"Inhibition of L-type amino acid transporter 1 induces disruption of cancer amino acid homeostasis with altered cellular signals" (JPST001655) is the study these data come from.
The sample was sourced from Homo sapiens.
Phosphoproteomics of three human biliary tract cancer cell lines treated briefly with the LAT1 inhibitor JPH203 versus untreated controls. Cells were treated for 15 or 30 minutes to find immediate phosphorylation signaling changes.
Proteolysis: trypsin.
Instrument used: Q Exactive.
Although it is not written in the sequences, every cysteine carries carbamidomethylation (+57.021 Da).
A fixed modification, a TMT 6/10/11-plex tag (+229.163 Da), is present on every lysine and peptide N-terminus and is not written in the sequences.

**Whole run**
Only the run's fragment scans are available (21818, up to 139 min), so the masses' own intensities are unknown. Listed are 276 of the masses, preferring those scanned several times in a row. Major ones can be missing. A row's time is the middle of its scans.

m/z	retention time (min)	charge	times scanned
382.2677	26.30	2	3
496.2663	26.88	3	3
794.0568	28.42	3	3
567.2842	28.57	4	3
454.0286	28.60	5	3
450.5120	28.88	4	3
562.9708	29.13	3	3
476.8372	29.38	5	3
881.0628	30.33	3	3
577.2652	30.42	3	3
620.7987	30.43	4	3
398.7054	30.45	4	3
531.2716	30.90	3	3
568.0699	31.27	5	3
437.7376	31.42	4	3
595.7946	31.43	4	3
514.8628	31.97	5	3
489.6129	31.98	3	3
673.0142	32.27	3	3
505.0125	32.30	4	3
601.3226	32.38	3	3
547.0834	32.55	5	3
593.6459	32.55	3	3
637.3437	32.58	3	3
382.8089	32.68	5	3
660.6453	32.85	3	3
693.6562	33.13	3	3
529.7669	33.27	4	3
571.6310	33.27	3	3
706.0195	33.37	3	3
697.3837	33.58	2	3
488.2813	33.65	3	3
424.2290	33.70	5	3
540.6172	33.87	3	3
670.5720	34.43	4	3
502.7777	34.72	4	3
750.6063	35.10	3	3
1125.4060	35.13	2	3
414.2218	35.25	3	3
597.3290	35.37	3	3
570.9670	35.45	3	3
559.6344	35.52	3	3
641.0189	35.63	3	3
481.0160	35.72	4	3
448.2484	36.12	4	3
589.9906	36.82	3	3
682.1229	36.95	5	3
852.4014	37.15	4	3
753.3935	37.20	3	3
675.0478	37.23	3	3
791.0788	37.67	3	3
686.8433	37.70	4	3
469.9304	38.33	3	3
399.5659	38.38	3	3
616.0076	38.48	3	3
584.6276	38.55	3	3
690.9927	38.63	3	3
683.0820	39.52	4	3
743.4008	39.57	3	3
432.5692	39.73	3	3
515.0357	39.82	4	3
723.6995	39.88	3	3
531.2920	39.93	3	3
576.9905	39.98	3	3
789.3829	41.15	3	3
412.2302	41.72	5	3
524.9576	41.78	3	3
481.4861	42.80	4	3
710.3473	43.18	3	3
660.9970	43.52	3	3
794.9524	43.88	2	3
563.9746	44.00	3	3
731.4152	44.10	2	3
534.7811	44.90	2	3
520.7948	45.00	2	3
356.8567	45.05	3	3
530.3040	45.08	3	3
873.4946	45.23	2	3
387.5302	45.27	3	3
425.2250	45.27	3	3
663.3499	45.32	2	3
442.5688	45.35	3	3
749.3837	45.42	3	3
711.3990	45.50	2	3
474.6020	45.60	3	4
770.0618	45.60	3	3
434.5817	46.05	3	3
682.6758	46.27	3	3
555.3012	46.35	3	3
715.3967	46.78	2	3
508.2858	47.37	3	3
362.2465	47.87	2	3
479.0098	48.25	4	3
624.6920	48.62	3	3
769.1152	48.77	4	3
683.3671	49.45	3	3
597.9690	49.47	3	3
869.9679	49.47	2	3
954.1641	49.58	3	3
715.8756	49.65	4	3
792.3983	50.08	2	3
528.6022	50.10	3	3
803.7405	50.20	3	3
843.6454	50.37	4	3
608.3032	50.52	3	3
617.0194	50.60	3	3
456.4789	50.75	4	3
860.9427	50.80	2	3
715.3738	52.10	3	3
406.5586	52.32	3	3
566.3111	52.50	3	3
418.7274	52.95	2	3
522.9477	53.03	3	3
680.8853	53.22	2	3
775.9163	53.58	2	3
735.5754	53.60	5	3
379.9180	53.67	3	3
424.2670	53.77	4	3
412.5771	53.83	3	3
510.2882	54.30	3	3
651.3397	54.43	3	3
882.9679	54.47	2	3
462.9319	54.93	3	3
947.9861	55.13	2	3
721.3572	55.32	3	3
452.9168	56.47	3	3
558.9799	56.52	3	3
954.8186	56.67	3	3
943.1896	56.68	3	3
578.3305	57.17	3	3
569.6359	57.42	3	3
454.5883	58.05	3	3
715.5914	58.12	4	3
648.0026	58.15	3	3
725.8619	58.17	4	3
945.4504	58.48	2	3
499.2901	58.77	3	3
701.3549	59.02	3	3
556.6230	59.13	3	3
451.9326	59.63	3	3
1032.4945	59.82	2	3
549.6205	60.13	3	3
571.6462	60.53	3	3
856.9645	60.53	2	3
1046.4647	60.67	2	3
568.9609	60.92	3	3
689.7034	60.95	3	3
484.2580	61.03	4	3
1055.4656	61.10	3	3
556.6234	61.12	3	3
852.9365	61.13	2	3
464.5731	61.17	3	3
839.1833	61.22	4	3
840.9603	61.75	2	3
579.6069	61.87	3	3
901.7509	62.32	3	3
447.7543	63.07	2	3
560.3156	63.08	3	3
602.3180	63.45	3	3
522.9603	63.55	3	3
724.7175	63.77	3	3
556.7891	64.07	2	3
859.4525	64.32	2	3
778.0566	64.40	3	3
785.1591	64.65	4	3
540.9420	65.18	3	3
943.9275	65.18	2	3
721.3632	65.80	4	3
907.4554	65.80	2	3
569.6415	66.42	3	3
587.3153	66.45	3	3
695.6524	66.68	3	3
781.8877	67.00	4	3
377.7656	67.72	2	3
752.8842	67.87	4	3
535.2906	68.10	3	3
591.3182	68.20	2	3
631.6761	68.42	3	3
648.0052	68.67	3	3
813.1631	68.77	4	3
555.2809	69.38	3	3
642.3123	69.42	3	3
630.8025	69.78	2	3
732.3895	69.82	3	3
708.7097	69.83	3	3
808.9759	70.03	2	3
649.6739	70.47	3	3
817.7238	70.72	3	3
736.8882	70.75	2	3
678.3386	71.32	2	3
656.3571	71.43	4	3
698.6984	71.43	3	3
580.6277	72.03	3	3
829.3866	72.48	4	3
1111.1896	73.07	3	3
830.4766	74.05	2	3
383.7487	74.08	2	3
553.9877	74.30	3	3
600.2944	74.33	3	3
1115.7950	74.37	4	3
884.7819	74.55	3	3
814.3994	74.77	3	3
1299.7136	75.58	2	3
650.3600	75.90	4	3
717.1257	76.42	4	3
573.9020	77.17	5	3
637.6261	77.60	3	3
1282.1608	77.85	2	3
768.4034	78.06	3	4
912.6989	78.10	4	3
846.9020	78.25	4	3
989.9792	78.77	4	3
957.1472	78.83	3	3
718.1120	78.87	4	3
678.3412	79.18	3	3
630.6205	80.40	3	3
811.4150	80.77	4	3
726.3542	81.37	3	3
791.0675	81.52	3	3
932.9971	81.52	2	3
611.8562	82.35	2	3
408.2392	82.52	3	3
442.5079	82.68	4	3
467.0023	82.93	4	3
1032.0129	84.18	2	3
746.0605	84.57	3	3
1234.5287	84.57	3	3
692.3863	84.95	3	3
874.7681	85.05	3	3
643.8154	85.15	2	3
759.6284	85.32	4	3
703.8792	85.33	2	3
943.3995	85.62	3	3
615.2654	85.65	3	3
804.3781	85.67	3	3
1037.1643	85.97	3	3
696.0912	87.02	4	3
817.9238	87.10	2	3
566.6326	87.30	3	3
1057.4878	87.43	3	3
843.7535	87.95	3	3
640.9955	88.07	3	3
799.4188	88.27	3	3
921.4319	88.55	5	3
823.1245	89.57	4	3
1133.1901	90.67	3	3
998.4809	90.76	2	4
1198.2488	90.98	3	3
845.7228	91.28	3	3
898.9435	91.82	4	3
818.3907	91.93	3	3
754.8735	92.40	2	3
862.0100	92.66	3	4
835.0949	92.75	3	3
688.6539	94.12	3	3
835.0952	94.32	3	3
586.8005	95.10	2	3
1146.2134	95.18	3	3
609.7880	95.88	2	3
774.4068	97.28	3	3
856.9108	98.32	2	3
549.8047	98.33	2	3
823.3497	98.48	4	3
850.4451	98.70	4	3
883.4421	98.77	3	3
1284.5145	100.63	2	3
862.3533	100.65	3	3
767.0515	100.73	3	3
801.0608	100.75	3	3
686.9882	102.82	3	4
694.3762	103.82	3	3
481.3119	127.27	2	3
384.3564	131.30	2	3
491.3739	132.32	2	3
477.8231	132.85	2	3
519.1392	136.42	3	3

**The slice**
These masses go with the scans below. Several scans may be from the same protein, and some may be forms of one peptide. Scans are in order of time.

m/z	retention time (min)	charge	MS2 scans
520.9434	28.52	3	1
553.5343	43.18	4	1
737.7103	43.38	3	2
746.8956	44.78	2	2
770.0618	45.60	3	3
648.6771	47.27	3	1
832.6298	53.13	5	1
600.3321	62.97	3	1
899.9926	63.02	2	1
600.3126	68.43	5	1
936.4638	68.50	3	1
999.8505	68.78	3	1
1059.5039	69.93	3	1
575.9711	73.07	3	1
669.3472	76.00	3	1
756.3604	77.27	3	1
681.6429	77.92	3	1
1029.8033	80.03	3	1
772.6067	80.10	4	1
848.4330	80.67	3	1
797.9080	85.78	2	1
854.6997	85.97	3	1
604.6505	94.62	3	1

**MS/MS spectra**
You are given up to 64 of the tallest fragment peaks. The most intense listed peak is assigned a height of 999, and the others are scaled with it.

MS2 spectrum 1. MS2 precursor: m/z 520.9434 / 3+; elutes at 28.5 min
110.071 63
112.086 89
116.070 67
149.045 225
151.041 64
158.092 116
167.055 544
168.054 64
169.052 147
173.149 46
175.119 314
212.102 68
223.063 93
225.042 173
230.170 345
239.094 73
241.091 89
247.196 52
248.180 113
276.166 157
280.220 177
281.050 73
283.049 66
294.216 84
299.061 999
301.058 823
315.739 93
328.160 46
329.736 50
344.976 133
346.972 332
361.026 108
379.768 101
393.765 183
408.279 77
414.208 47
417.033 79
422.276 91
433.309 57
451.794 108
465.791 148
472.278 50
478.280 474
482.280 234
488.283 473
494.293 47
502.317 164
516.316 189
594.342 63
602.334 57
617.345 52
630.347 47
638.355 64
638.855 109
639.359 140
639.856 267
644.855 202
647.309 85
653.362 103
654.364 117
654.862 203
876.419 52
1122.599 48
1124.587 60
Interpreted peaks: y1+ = 175.119; y2+ = 276.166; b1++ = 294.216; b2++ = 329.736; b3++ = 393.765; b4++ = 422.276; b5++ = 465.791; b6++ = 516.316; y1-NH3+ = 158.092; y9-H3PO4+ = 876.419; b8-H3PO4++ = 594.342; prec-H3PO4+++ = 488.283; imm R-NH3 = 112.086; intact tag = 230.170
Plausible peptides:
1) KAQGSTSS(+79.97)TR: more likely than not
2) KAQGSTS(+79.97)STR: less likely
The doubt is over which residue is modified.

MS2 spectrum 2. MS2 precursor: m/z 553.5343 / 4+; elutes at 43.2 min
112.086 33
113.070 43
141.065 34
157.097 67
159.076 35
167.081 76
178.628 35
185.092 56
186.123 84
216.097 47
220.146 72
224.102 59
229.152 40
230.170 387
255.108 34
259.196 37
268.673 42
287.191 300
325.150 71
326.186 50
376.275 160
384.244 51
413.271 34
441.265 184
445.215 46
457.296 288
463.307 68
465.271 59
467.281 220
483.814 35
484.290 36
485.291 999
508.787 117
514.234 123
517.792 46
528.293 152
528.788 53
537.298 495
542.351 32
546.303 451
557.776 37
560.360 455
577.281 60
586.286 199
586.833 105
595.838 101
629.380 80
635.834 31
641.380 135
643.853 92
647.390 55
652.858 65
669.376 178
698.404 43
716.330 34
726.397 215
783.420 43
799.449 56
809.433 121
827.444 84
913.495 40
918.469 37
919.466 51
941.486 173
Interpreted peaks: y1+ = 376.275; y2+ = 463.307; y3+ = 560.360; y8++ = 557.776; y9++ = 586.286; b1+ = 287.191; b2+ = 384.244; b3+ = 485.291; b5+ = 669.376; b6+ = 726.397; b7+ = 827.444; b8+ = 941.486; y3-H2O+ = 542.351; y4-H3PO4+ = 629.380; y7-H3PO4++ = 465.271; y8-H3PO4++ = 508.787; y9-H3PO4++ = 537.298; y9-H2O++ = 577.281; y10-H3PO4++ = 586.833; y11-H3PO4++ = 643.853; b3-H2O+ = 467.281; b7-H2O+ = 809.433; a1+ = 259.196; a3+ = 457.296; a5+ = 641.380; a6+ = 698.404; a7+ = 799.449; a8+ = 913.495; internal GT-H2O = 141.065; internal VG = 157.097; internal GT = 159.076; internal PS-H2O = 167.081; internal PS = 185.092; internal TN = 216.097; imm R-NH3 = 112.086; intact tag = 230.170
Plausible peptides:
1) GPTPSGTNVGSSGRS(+79.97)PSK: about even
2) GPTPSGTNVGSS(+79.97)GRSPSK: less likely
The doubt is over which residue is modified.

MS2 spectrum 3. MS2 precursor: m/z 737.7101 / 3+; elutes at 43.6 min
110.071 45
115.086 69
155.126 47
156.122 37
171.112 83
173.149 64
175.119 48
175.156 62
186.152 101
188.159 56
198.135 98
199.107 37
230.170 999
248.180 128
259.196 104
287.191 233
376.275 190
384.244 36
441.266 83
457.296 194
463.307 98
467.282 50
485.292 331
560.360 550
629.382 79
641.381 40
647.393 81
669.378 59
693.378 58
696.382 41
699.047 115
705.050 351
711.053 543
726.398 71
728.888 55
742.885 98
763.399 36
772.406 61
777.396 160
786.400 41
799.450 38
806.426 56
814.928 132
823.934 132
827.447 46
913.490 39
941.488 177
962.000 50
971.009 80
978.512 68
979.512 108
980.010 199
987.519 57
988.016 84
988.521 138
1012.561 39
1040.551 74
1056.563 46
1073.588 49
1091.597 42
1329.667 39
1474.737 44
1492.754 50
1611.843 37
Interpreted peaks: y1+ = 376.275; y2+ = 463.307; y3+ = 560.360; b1+ = 287.191; b2+ = 384.244; b3+ = 485.292; b5+ = 669.378; b6+ = 726.398; b7+ = 827.447; b8+ = 941.488; b9+ = 1040.551; b14++ = 742.885; y4-H3PO4+ = 629.382; y9-H3PO4+ = 1073.588; y15-H3PO4++ = 814.928; b3-H2O+ = 467.282; b15-H3PO4++ = 777.396; a1+ = 259.196; a3+ = 457.296; a5+ = 641.381; a7+ = 799.450; a8+ = 913.490; a9+ = 1012.561; prec-H3PO4+++ = 705.050; internal PT-CO = 171.112; internal PT = 199.107; intact tag = 230.170
Plausible peptides:
1) GPTPSGTNVGSSGRS(+79.97)PSK: more likely than not
2) GPTPSGTNVGSS(+79.97)GRSPSK: less likely
3) GPTPSGTNVGS(+79.97)SGRSPSK: less likely
The doubt is over which residue is modified.

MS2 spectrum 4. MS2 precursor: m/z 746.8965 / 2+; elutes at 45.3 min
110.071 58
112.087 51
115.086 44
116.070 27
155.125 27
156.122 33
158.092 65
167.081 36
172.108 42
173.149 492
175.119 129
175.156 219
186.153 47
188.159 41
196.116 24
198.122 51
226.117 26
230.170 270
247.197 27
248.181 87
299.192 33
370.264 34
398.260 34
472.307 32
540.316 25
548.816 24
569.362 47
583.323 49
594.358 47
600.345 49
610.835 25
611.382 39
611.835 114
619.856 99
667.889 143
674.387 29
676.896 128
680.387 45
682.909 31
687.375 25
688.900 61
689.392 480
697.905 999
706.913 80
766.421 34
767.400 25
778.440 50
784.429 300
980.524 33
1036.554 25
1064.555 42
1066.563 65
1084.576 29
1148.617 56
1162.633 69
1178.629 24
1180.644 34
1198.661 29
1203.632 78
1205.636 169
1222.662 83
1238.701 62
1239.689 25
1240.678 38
Interpreted peaks: y1+ = 175.119; y6+ = 600.345; y7+ = 687.375; y8+ = 784.429; y11++ = 548.816; y1-NH3+ = 158.092; y6-NH3+ = 583.323; y8-H2O+ = 766.421; y8-NH3+ = 767.400; y10-NH3+ = 980.524; b2-H3PO4+ = 398.260; b4-H3PO4+ = 611.382; prec-H3PO4++ = 697.905; imm R-NH3 = 112.087; intact tag = 230.170
Plausible peptides:
1) S(+79.97)VGRPSPLASGR: almost certain

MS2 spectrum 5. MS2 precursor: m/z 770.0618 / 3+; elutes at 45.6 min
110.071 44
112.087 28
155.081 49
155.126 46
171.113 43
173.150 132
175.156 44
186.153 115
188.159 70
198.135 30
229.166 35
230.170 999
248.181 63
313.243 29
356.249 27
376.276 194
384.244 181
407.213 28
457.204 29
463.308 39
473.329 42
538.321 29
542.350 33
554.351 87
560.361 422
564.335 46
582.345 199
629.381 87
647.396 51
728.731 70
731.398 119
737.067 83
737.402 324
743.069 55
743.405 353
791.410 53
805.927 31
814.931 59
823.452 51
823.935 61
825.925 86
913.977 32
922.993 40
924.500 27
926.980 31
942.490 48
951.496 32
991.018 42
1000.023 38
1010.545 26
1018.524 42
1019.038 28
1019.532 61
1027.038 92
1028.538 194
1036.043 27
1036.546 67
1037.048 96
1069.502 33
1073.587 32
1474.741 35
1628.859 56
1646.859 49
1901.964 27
Interpreted peaks: y1+ = 376.276; y2+ = 463.308; y3+ = 560.361; b2+ = 384.244; b4+ = 582.345; b7+ = 823.452; b8+ = 924.500; b15++ = 791.410; y3-H2O+ = 542.350; y4-H3PO4+ = 629.381; y9-H3PO4+ = 1073.587; y15-H3PO4+ = 1628.859; y15-H3PO4++ = 814.931; y17-H3PO4++ = 913.977; y18-H3PO4++ = 942.490; b4-H2O+ = 564.335; b16-H3PO4++ = 825.925; a2+ = 356.249; a4+ = 554.351; prec-H3PO4+++ = 737.402; internal PSGTN = 457.204; imm R-NH3 = 112.087; intact tag = 230.170
Plausible peptides:
1) PGPTPSGTNVGSSGRS(+79.97)PSK: highly likely
2) PGPTPSGTNVGSS(+79.97)GRSPSK: less likely
The doubt is over which residue is modified.

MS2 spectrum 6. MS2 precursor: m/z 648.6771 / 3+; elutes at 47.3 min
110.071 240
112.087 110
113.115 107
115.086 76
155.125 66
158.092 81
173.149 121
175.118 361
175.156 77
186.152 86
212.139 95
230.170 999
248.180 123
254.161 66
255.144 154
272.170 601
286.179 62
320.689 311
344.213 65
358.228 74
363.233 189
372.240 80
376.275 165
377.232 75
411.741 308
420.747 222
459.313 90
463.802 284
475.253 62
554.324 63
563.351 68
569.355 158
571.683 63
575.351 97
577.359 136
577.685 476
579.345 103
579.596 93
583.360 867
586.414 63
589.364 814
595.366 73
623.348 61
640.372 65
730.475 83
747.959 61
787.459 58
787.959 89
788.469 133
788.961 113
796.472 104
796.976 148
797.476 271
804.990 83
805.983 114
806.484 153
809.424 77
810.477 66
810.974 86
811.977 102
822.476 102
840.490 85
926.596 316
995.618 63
Interpreted peaks: y1+ = 175.118; y2+ = 272.170; y4+ = 730.475; y6+ = 926.596; y6++ = 463.802; b1+ = 358.228; b3++ = 286.179; y1-NH3+ = 158.092; y2-H2O+ = 254.161; y2-NH3+ = 255.144; y7-H3PO4+ = 995.618; b3-NH3+ = 554.324; b4-H3PO4+ = 640.372; b4-H3PO4++ = 320.689; b5-H3PO4++ = 377.232; imm R-NH3 = 112.087; intact tag = 230.170
Plausible peptides:
1) QRGS(+79.97)LS(+79.97)PVTKPR: almost certain

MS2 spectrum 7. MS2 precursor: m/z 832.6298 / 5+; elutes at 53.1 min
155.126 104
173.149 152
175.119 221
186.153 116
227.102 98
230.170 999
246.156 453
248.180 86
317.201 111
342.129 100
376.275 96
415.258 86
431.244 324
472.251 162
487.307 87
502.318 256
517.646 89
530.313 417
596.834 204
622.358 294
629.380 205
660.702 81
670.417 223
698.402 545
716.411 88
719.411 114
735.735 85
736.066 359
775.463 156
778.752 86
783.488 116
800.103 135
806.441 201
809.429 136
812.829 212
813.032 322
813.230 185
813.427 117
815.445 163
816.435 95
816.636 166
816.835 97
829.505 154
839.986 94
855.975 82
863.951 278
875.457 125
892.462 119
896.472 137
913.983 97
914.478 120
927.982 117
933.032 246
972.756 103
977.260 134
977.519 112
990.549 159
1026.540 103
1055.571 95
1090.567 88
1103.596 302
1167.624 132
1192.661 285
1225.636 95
Interpreted peaks: none made
Plausible peptides: unidentified

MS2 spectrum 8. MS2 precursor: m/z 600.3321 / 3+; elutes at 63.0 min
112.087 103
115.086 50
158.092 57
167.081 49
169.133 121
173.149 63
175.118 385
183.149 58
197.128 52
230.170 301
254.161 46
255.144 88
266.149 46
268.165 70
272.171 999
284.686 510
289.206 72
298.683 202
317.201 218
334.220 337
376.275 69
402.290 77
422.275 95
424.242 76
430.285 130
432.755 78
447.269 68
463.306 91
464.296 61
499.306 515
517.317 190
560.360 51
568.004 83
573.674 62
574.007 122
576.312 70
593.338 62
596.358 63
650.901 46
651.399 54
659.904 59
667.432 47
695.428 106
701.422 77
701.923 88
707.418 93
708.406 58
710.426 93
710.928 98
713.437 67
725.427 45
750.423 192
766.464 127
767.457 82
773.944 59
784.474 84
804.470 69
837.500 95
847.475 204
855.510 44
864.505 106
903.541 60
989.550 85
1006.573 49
Interpreted peaks: y1+ = 175.118; y2+ = 272.171; y6+ = 767.457; y7+ = 864.505; y7++ = 432.755; y9+ = 1006.573; b1+ = 317.201; b2+ = 430.285; y1-NH3+ = 158.092; y2-H2O+ = 254.161; y2-NH3+ = 255.144; y6-NH3+ = 750.423; y7-NH3+ = 847.475; y7-NH3++ = 424.242; y9-NH3+ = 989.550; y11-NH3++ = 593.338; b3-H3PO4+ = 499.306; b4-H3PO4+ = 596.358; b5-H3PO4+ = 695.428; b6-H3PO4+ = 766.464; b7-H3PO4+ = 837.500; b11-H3PO4++ = 650.901; a1+ = 289.206; a2+ = 402.290; internal PV-CO = 169.133; internal PV = 197.128; internal APP = 266.149; internal PVA = 268.165; internal PPLR = 464.296; imm R-NH3 = 112.087; intact tag = 230.170; b11-H3PO4++ isotope = 651.399
Plausible peptides:
1) SLS(+79.97)PVAAPPLREPR: almost certain

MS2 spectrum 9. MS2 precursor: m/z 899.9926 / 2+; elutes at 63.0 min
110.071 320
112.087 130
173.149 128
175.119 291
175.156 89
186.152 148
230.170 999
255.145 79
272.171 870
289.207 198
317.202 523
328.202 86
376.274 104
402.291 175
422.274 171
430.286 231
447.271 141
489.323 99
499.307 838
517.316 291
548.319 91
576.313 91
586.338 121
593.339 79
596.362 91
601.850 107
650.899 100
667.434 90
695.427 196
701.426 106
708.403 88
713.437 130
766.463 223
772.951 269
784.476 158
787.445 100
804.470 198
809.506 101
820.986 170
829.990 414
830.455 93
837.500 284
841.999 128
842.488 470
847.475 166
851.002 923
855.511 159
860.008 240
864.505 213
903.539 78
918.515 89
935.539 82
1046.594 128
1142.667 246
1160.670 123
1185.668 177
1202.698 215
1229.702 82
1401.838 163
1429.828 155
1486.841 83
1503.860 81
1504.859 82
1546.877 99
Same neutral mass as scan 8, at another charge and at about the same time. The peaks in common include that scan's b1+, b2+, y1+, y2+ and y7+.
Interpreted peaks: y1+ = 175.119; y2+ = 272.171; y7+ = 864.505; y8+ = 935.539; y11+ = 1202.698; y11++ = 601.850; b1+ = 317.202; b2+ = 430.286; y2-NH3+ = 255.145; y7-NH3+ = 847.475; y8-NH3+ = 918.515; y11-NH3+ = 1185.668; y11-NH3++ = 593.339; b3-H3PO4+ = 499.307; b4-H3PO4+ = 596.362; b5-H3PO4+ = 695.427; b6-H3PO4+ = 766.463; b7-H3PO4+ = 837.500; b11-H3PO4++ = 650.899; b12-H3PO4+ = 1429.828; a1+ = 289.207; a2+ = 402.291; prec-H3PO4++ = 851.002; imm R-NH3 = 112.087; intact tag = 230.170
Plausible peptides:
1) SLS(+79.97)PVAAPPLREPR: almost certain

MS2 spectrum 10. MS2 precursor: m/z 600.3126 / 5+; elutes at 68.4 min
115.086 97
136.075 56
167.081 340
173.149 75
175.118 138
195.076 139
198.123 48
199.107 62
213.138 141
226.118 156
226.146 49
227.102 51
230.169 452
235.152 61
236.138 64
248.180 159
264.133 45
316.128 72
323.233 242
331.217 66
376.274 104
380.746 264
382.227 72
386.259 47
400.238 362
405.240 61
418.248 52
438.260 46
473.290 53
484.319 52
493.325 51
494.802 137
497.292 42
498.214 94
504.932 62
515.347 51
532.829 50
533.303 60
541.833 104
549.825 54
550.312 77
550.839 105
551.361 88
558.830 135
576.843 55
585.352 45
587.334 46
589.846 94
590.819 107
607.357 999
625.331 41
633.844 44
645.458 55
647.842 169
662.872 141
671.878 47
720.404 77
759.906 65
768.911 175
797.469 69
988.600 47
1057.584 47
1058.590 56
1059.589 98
Interpreted peaks: y1+ = 175.118; y3+ = 645.458; y3++ = 323.233; y4++ = 380.746; y5++ = 438.260; y6+ = 988.600; y6++ = 494.802; y7++ = 558.830; y8++ = 607.357; y8+++ = 405.240; y9++ = 671.878; y10++ = 720.404; b1+ = 331.217; b2+ = 498.214; b5++ = 533.303; b6++ = 590.819; b7++ = 647.842; y2-NH3+ = 515.347; y7-H2O++ = 549.825; y7-NH3++ = 550.312; y9-H2O++ = 662.872; b2-H3PO4+ = 400.238; b3-H3PO4+ = 497.292; b5-H3PO4++ = 484.319; b6-H3PO4++ = 541.833; internal PQ-CO = 198.123; internal PE-CO = 199.107; internal PQ = 226.118; internal PE = 227.102; internal KD = 473.290; internal KDN = 587.334; internal PLKDN = 797.469; intact tag = 230.169
Plausible peptides:
1) TS(+79.97)PLKDNPS(+79.97)PEPQLDDIKR: almost certain

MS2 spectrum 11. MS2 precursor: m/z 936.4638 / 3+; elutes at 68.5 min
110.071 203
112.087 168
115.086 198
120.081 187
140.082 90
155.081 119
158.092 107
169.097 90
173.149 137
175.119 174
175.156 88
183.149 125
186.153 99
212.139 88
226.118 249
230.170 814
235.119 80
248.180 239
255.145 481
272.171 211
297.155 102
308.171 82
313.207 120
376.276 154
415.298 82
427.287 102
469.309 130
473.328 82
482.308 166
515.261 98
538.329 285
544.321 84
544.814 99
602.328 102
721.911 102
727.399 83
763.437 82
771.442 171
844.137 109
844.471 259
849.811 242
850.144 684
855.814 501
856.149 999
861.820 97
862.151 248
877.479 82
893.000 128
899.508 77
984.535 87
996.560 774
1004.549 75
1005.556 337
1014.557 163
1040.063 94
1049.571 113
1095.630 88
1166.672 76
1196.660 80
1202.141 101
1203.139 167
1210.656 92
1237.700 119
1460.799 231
Interpreted peaks: y1+ = 175.119; y2+ = 272.171; y4+ = 482.308; y7+ = 771.442; y9+ = 899.508; y10+ = 996.560; y11+ = 1095.630; y12+ = 1166.672; y13+ = 1237.700; y1-NH3+ = 158.092; y2-NH3+ = 255.145; y16-H3PO4+ = 1460.799; y18-H3PO4++ = 844.471; y19-H3PO4++ = 893.000; y21-H3PO4++ = 1005.556; b2-CH4SO+ = 469.309; b3-H3PO4+ = 602.328; internal PGA = 226.118; internal QPA = 297.155; internal PGAAFA = 515.261; imm R-NH3 = 112.087; imm F = 120.081; intact tag = 230.170
Plausible peptides:
1) M(+15.99)RS(+79.97)PQPARPGS(+79.97)AAVPGAAFAPIPR: almost certain

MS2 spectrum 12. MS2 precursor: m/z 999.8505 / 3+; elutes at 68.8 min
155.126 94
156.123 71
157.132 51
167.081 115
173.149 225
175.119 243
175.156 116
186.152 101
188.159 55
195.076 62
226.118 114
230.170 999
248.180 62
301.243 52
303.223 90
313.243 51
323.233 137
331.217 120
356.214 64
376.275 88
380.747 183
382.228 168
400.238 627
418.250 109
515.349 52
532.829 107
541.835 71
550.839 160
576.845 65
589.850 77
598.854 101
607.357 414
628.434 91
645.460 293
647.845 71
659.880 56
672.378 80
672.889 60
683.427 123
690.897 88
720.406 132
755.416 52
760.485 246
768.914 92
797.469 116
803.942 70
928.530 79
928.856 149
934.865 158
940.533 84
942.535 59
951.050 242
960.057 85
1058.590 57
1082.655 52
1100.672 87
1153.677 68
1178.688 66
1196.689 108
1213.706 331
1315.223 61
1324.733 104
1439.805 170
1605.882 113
Same neutral mass as scan 10, in a different charge state and at about the same time. Shared peaks include scan 10's b1+, b7++, y1+, y3+, y3++, y4++, y8++ and y10++.
Interpreted peaks: y1+ = 175.119; y3+ = 645.460; y3++ = 323.233; y4+ = 760.485; y4++ = 380.747; y8+ = 1213.706; y8++ = 607.357; y10+ = 1439.805; y10++ = 720.406; b1+ = 331.217; b7++ = 647.845; y2-NH3+ = 515.349; y3-NH3+ = 628.434; y9-H2O+ = 1324.733; y12-H3PO4+ = 1605.882; b2-H3PO4+ = 400.238; b6-H3PO4+ = 1082.655; b6-H3PO4++ = 541.835; b7-H3PO4++ = 598.854; a1+ = 303.223; internal PQ = 226.118; internal PLKD = 683.427; internal PLKDN = 797.469; intact tag = 230.170
Plausible peptides:
1) TS(+79.97)PLKDNPS(+79.97)PEPQLDDIKR: almost certain

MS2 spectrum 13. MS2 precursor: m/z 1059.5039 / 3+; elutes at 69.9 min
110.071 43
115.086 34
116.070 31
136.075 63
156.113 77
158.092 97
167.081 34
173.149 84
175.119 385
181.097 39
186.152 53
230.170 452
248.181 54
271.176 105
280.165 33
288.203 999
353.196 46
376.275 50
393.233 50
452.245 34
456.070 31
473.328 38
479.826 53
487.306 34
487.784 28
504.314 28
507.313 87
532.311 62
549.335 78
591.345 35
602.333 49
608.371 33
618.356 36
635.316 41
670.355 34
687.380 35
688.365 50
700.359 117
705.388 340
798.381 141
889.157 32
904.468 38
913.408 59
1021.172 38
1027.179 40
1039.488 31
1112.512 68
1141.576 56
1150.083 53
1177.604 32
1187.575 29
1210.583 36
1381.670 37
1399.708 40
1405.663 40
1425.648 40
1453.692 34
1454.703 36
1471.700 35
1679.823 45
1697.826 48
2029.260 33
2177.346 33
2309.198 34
Interpreted peaks: y1+ = 175.119; y2+ = 288.203; y5+ = 635.316; y6+ = 798.381; y7+ = 913.408; y9+ = 1399.708; y9++ = 700.359; y18++ = 1187.575; b1+ = 393.233; b2+ = 549.335; y1-NH3+ = 158.092; y2-NH3+ = 271.176; b2-NH3+ = 532.311; b3-H2O+ = 618.356; b4-H3PO4+ = 705.388; b4-H3PO4++ = 353.196; b6-H3PO4++ = 452.245; b13-H3PO4+ = 1679.823; a3+ = 608.371; internal KE = 487.306; internal DKE = 602.333; imm Y = 136.075; intact tag = 230.170
Plausible peptides:
1) YRSS(+79.97)PTVYNSPTDKEDYMTDLR: more likely than not
2) YRS(+79.97)SPTVYNSPTDKEDYMTDLR: less likely
The doubt is over which residue is modified.

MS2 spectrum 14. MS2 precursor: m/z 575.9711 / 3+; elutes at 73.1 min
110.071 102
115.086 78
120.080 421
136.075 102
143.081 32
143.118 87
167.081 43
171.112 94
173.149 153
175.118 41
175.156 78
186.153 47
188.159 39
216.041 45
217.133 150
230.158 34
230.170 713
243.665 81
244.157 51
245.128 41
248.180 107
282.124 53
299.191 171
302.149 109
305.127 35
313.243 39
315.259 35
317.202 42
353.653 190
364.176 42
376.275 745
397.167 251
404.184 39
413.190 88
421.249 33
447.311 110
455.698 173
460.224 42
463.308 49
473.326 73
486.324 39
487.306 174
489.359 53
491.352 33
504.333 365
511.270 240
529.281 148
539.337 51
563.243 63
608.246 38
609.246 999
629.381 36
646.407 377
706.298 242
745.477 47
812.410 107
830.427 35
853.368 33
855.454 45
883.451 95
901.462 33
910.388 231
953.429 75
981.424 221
Interpreted peaks: y1+ = 376.275; y2+ = 504.333; y4+ = 646.407; y5+ = 745.477; b1+ = 397.167; b3+ = 609.246; b4+ = 706.298; b5+ = 853.368; b6+ = 910.388; b7+ = 981.424; y2-H2O+ = 486.324; y2-NH3+ = 487.306; y2-NH3++ = 244.157; y4-NH3+ = 629.381; b3-H3PO4+ = 511.270; b6-H3PO4+ = 812.410; b7-H3PO4+ = 883.451; a7+ = 953.429; internal AA-CO = 115.086; internal AA = 143.081; internal AV-CO = 143.118; internal AV = 171.112; internal PF-CO = 217.133; internal PF = 245.128; internal PFG = 302.149; imm F = 120.080; intact tag = 230.170
Plausible peptides:
1) S(+79.97)PDPFGAVAAQK: almost certain

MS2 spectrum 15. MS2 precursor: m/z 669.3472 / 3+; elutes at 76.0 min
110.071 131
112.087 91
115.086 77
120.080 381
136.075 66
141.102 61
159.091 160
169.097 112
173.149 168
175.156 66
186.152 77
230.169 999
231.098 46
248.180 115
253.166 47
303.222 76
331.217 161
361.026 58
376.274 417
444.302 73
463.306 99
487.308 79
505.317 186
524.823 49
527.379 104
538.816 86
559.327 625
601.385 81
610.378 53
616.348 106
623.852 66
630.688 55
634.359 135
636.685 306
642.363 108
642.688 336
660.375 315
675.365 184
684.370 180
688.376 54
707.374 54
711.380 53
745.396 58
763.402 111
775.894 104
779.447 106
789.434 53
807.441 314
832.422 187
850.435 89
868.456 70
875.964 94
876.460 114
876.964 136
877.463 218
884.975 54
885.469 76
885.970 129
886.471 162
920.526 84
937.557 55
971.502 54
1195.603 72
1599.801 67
Interpreted peaks: y1+ = 376.274; y2+ = 505.317; y3+ = 634.359; y4+ = 763.402; b1+ = 331.217; b2+ = 444.302; b3+ = 559.327; b4+ = 660.375; b5+ = 807.441; b6+ = 920.526; b7++ = 538.816; y2-H2O+ = 487.308; y3-H2O+ = 616.348; y4-H2O+ = 745.396; y5-H3PO4+ = 832.422; y9-H3PO4++ = 675.365; b4-H2O+ = 642.363; b5-H2O+ = 789.434; a1+ = 303.222; a5+ = 779.447; prec-H3PO4+++ = 636.685; imm R-NH3 = 112.087; imm F = 120.080; intact tag = 230.169
Plausible peptides:
1) TLDTFLRS(+79.97)EEEK: almost certain

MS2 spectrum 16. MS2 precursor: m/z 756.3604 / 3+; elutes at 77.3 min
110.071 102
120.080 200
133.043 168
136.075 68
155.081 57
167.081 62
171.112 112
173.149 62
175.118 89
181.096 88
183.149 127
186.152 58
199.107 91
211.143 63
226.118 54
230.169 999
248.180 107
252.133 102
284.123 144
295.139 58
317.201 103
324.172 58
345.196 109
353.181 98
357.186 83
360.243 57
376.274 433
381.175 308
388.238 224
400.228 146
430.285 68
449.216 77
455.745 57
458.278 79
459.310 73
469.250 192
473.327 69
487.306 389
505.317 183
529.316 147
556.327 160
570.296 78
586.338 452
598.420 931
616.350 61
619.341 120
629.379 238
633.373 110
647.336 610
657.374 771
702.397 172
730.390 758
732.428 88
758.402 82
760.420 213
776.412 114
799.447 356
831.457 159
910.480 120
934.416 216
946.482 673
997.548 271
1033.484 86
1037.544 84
Interpreted peaks: y1+ = 175.118; b1+ = 345.196; b2+ = 458.278; b3+ = 529.316; b4+ = 586.338; b5+ = 657.374; b9+ = 1037.544; y4-H3PO4+ = 469.250; y5-H3PO4+ = 570.296; y8-H3PO4+ = 934.416; y9-H3PO4+ = 1033.484; a1+ = 317.201; a2+ = 430.285; a5+ = 629.379; internal GAP = 226.118; internal PPG = 252.133; internal PGE = 284.123; internal PPGE = 381.175; imm F = 120.080; imm C(cam) = 133.043; intact tag = 230.169
Plausible peptides:
1) DLAGAPPGEVVGCFTPQS(+79.97)R: highly likely
2) DLAGAPPGEVVGCFT(+79.97)PQSR: less likely
The doubt is over which residue is modified.

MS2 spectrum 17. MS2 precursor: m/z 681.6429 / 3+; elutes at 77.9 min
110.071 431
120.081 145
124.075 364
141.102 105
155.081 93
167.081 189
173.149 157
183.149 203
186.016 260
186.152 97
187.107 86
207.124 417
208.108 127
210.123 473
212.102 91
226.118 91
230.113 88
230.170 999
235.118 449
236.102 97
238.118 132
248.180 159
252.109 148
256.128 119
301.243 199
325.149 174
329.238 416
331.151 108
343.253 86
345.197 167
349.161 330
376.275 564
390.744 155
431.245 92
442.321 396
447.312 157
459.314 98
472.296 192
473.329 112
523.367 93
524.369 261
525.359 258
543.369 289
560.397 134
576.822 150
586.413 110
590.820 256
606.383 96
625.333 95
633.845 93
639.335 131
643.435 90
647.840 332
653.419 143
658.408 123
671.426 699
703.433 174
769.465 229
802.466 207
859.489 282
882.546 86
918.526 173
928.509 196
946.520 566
Interpreted peaks: b1+ = 329.238; b2+ = 442.321; b3+ = 543.369; b4+ = 671.426; b5+ = 802.466; b6+ = 859.489; b7+ = 946.520; b9++ = 590.820; b10++ = 647.840; y2-H2O+ = 187.107; b3-H2O+ = 525.359; b4-H2O+ = 653.419; b7-H2O+ = 928.509; a1+ = 301.243; a4+ = 643.435; a7+ = 918.526; internal PHN = 349.161; imm H = 110.071; intact tag = 230.170
Plausible peptides:
1) VLTQMGSPHNPIS(+79.97)S(+79.97)VS: more likely than not
2) VLTQMGSPHNPIS(+79.97)SVS(+79.97): less likely
3) VLTQMGSPHNPISS(+79.97)VS(+79.97): less likely
The doubt is over which residue is modified.

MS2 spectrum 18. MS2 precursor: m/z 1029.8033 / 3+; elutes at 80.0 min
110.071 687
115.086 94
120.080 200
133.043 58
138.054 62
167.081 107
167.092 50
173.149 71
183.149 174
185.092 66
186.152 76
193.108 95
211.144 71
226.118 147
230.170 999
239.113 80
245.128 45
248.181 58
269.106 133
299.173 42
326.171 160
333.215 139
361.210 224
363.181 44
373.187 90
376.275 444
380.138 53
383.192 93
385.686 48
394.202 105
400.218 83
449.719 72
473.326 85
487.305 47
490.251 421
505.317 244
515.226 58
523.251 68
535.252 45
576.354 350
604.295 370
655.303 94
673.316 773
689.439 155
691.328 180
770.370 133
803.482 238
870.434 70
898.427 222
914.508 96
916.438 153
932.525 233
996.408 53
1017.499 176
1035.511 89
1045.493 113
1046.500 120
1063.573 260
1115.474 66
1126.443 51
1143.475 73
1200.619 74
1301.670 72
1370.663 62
Interpreted peaks: y1+ = 376.275; y2+ = 505.317; y3+ = 576.354; y4+ = 689.439; y5+ = 803.482; y6+ = 932.525; y7+ = 1063.573; y8+ = 1200.619; y9+ = 1301.670; y16++ = 1046.500; b1+ = 361.210; b2+ = 490.251; b3+ = 604.295; b6+ = 996.408; b7+ = 1143.475; y2-H2O+ = 487.305; y6-H2O+ = 914.508; b4-H3PO4+ = 673.316; b5-H3PO4+ = 770.370; b6-H3PO4+ = 898.427; b7-H3PO4+ = 1045.493; b7-NH3+ = 1126.443; b10-H3PO4+ = 1370.663; a1+ = 333.215; a7+ = 1115.474; internal PI-CO = 183.149; internal PI = 211.144; internal PQ = 226.118; internal TH = 239.113; internal FP = 245.128; internal HM = 269.106; internal NLA = 299.173; internal PID = 326.171; internal PQF = 373.187; internal PIDG = 383.192; imm H = 110.071; imm F = 120.080; imm C(cam) = 133.043; intact tag = 230.170
Plausible peptides:
1) MENS(+79.97)PQFPIDGCTTHMENLAEK: almost certain

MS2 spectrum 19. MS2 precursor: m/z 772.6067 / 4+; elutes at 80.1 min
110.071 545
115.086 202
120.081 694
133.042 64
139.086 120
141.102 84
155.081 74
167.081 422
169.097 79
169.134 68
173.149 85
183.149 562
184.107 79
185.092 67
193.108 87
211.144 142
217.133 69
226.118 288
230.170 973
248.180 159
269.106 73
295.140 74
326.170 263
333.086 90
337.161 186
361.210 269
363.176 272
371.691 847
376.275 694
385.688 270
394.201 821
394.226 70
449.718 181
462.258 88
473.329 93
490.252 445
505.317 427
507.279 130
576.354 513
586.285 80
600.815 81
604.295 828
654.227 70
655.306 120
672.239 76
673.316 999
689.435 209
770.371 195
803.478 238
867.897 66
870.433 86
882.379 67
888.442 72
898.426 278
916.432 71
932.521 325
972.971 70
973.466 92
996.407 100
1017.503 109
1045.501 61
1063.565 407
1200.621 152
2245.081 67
The same neutral mass as scan 18, in a different charge state and at about the same time. Recurring here: that scan's y1+, y2+, y3+, y4+, y5+, y6+, y7+ and y8+.
Interpreted peaks: y1+ = 376.275; y2+ = 505.317; y3+ = 576.354; y4+ = 689.435; y5+ = 803.478; y6+ = 932.521; y7+ = 1063.565; y8+ = 1200.621; y8++ = 600.815; y13++ = 867.897; y15++ = 972.971; b1+ = 361.210; b2+ = 490.252; b3+ = 604.295; b6+ = 996.407; b3-H2O+ = 586.285; b4-H3PO4+ = 673.316; b5-H3PO4+ = 770.371; b6-H3PO4+ = 898.426; b7-H3PO4+ = 1045.501; a2+ = 462.258; internal PI-CO = 183.149; internal PI = 211.144; internal PQ = 226.118; internal HM = 269.106; internal PID = 326.170; internal DGC = 333.086; imm H = 110.071; imm F = 120.081; imm C(cam) = 133.042; intact tag = 230.170; y15++ isotope = 973.466
Plausible peptides:
1) MENS(+79.97)PQFPIDGCTTHMENLAEK: almost certain

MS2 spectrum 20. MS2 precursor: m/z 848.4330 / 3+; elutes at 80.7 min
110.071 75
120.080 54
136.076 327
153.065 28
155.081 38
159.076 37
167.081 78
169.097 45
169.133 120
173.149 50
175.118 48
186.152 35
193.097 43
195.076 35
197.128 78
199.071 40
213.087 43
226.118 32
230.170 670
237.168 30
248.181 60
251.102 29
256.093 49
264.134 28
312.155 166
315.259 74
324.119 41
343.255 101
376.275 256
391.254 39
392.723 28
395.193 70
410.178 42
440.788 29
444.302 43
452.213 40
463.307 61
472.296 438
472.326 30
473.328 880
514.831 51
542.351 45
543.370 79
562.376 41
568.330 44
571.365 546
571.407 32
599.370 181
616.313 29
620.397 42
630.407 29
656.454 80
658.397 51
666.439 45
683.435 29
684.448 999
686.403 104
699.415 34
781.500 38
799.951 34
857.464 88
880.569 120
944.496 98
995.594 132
Interpreted peaks: y1+ = 376.275; y2+ = 473.328; y2++ = 237.168; b1+ = 343.255; b2+ = 472.296; b3+ = 571.365; b4+ = 684.448; b5+ = 781.500; b6+ = 880.569; b7+ = 995.594; y3-H3PO4+ = 542.351; y3-NH3++ = 312.155; y4-H3PO4+ = 599.370; y5-H3PO4+ = 686.403; y7-H3PO4+ = 857.464; y8-H3PO4+ = 944.496; b4-H2O+ = 666.439; a1+ = 315.259; a2+ = 444.302; a3+ = 543.370; a4+ = 656.454; internal TG = 159.076; internal PV-CO = 169.133; internal PV = 197.128; internal YS = 251.102; imm Y = 136.076; intact tag = 230.170
Plausible peptides:
1) IEVLPVDTGAGGYSGNSGS(+79.97)PK: almost certain

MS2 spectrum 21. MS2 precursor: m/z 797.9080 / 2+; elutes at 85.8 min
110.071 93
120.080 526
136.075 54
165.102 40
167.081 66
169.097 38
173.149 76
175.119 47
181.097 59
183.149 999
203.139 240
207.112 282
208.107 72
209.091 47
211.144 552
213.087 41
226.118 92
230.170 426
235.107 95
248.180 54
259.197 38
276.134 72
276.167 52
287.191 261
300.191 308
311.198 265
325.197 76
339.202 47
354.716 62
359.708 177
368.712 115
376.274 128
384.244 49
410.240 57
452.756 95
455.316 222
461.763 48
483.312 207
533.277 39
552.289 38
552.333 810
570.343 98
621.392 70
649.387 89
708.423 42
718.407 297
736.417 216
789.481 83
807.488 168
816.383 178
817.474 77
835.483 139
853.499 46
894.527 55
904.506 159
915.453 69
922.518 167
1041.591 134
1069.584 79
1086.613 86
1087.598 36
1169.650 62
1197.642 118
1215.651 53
Interpreted peaks: y2+ = 203.139; y3+ = 300.191; b1+ = 287.191; b2+ = 384.244; b3+ = 483.312; y4-H2O+ = 410.240; b4-H3PO4+ = 552.333; b5-H3PO4+ = 649.387; b6-H3PO4+ = 736.417; b6-H2O+ = 816.383; b7-H3PO4+ = 835.483; b7-H2O+ = 915.453; b8-H3PO4+ = 922.518; b9-H3PO4+ = 1069.584; b10-H3PO4+ = 1197.642; a1+ = 259.197; a3+ = 455.316; internal QPL = 339.202; imm F = 120.080; intact tag = 230.170
Plausible peptides:
1) GPVS(+79.97)PSVSFQPLA: highly likely

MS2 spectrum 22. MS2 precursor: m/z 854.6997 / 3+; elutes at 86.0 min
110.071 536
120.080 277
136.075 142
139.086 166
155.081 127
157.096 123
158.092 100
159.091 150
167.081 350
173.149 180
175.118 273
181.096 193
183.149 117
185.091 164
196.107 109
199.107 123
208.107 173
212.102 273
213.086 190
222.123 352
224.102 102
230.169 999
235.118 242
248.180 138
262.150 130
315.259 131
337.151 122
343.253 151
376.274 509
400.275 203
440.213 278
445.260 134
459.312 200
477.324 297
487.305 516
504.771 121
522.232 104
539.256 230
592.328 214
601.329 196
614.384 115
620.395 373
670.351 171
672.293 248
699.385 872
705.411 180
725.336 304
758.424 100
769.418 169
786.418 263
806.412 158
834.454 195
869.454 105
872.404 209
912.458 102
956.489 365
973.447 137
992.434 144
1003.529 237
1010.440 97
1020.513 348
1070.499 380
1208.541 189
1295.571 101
Interpreted peaks: y1+ = 175.118; y2+ = 262.150; y4+ = 539.256; y5+ = 725.336; y6+ = 872.404; y7+ = 973.447; y8+ = 1070.499; b1+ = 343.253; b2+ = 400.275; b3+ = 487.305; b5+ = 699.385; b6+ = 786.418; y1-NH3+ = 158.092; y4-NH3+ = 522.232; b7-H2O+ = 869.454; b8-H3PO4+ = 956.489; a1+ = 315.259; a3+ = 459.312; a6+ = 758.424; imm F = 120.080; imm Y = 136.075; imm W = 159.091; intact tag = 230.169
Plausible peptides:
1) LGSPDSTS(+79.97)PSSS(+79.97)PTFWNYSR: about even
2) LGSPDST(+79.97)SPSSS(+79.97)PTFWNYSR: less likely
3) LGSPDSTS(+79.97)PSS(+79.97)SPTFWNYSR: less likely
4) LGSPDSTS(+79.97)PS(+79.97)SSPTFWNYSR: less likely
The doubt is over which residue is modified.

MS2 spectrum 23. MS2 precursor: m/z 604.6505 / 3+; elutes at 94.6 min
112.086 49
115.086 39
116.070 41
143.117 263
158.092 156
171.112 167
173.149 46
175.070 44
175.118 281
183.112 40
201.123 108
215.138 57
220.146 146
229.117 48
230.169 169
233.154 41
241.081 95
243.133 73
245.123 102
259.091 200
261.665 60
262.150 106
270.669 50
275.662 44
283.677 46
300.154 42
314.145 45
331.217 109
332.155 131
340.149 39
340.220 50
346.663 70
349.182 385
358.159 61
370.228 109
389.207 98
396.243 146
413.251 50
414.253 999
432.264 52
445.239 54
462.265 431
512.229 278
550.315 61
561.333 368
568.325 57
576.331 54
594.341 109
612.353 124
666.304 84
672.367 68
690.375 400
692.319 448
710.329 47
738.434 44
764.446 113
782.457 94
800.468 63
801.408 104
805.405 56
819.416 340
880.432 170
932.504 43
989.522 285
Interpreted peaks: y1+ = 175.118; y2+ = 262.150; y3+ = 349.182; y4+ = 462.265; y5+ = 561.333; y6+ = 690.375; y7+ = 819.416; y8+ = 932.504; y9+ = 989.522; b1+ = 331.217; b2+ = 512.229; b4+ = 710.329; b6+ = 880.432; y1-NH3+ = 158.092; y2-NH3+ = 245.123; y3-NH3+ = 332.155; y4-NH3+ = 445.239; y6-H2O+ = 672.367; y7-H2O+ = 801.408; b2-H3PO4+ = 414.253; b4-H3PO4+ = 612.353; b4-H2O+ = 692.319; b5-H2O+ = 805.405; b6-H3PO4+ = 782.457; internal LG-CO = 143.117; internal LG = 171.112; internal SS = 175.070; internal LS-H2O = 183.112; internal LS = 201.123; internal TL = 215.138; internal EV = 229.117; internal EE-H2O = 241.081; internal LE = 243.133; internal EE = 259.091; internal GLE = 300.154; internal EEV-H2O = 340.149; internal EEV = 358.159; imm R-NH3 = 112.086; intact tag = 230.169
Plausible peptides:
1) TT(+79.97)PTLGLEEVLSSR: almost certain

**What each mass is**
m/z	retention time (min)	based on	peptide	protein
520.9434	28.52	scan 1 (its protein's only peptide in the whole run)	KAQGSTSS(+79.97)TR (site uncertain)	SIRPA (rests on one peptide)
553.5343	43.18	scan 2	GPTPSGTNVGSSGRS(+79.97)PSK (site uncertain)	SEC61B
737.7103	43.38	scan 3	GPTPSGTNVGSSGRS(+79.97)PSK (site uncertain)	SEC61B
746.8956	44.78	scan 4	S(+79.97)VGRPSPLASGR	USP6NL
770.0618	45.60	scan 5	PGPTPSGTNVGSSGRS(+79.97)PSK (site uncertain)	SEC61B
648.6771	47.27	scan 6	QRGS(+79.97)LS(+79.97)PVTKPR	GRIP1
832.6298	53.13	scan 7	unlabelled	-
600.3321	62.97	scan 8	SLS(+79.97)PVAAPPLREPR	RBM15B
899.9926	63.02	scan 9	SLS(+79.97)PVAAPPLREPR	RBM15B
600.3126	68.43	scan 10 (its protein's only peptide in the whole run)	TS(+79.97)PLKDNPS(+79.97)PEPQLDDIKR	EAF1 (rests on one peptide)
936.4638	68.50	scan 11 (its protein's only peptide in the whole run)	M(+15.99)RS(+79.97)PQPARPGS(+79.97)AAVPGAAFAPIPR	SYNPO (rests on one peptide)
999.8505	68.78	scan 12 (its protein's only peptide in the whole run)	TS(+79.97)PLKDNPS(+79.97)PEPQLDDIKR	EAF1 (rests on one peptide)
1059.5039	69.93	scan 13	YRSS(+79.97)PTVYNSPTDKEDYMTDLR (site uncertain)	TMEM209
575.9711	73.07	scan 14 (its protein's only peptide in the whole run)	S(+79.97)PDPFGAVAAQK	TSC22D4 (rests on one peptide)
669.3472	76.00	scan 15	TLDTFLRS(+79.97)EEEK	TMEM209
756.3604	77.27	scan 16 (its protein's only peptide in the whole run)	DLAGAPPGEVVGCFTPQS(+79.97)R (site uncertain)	PKP3 (rests on one peptide)
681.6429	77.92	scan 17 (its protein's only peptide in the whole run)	VLTQMGSPHNPIS(+79.97)S(+79.97)VS (site uncertain)	SMAD9 (or a close relative) (rests on one peptide)
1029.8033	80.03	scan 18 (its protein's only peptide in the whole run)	MENS(+79.97)PQFPIDGCTTHMENLAEK	CNNM4 (rests on one peptide)
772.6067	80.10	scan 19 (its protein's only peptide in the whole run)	MENS(+79.97)PQFPIDGCTTHMENLAEK	CNNM4 (rests on one peptide)
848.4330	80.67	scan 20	IEVLPVDTGAGGYSGNSGS(+79.97)PK	USP6NL
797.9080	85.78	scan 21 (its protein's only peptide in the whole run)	GPVS(+79.97)PSVSFQPLA	MAVS (rests on one peptide)
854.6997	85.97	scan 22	LGSPDSTS(+79.97)PSSS(+79.97)PTFWNYSR (uncertain)	TMEM209, if the peptide is right
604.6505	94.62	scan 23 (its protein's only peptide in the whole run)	TT(+79.97)PTLGLEEVLSSR	KLF4 (rests on one peptide)

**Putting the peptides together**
- Scans 2, 3 and 5: 2 peptides of Protein transport protein Sec61 subunit beta (SEC61B, P60468). These scans cover residues 2-20 of its 96 residues.
- Scans 4 and 20: 2 peptides of USP6 N-terminal-like protein (USP6NL, Q92738). These scans cover residues 391-402 and 698-718 of its 828 residues.
- Scans 13 and 15: 2 peptides of Transmembrane protein 209 (TMEM209, Q96SK2). These scans cover residues 219-252 of its 561 residues. Scan 22 may belong here too.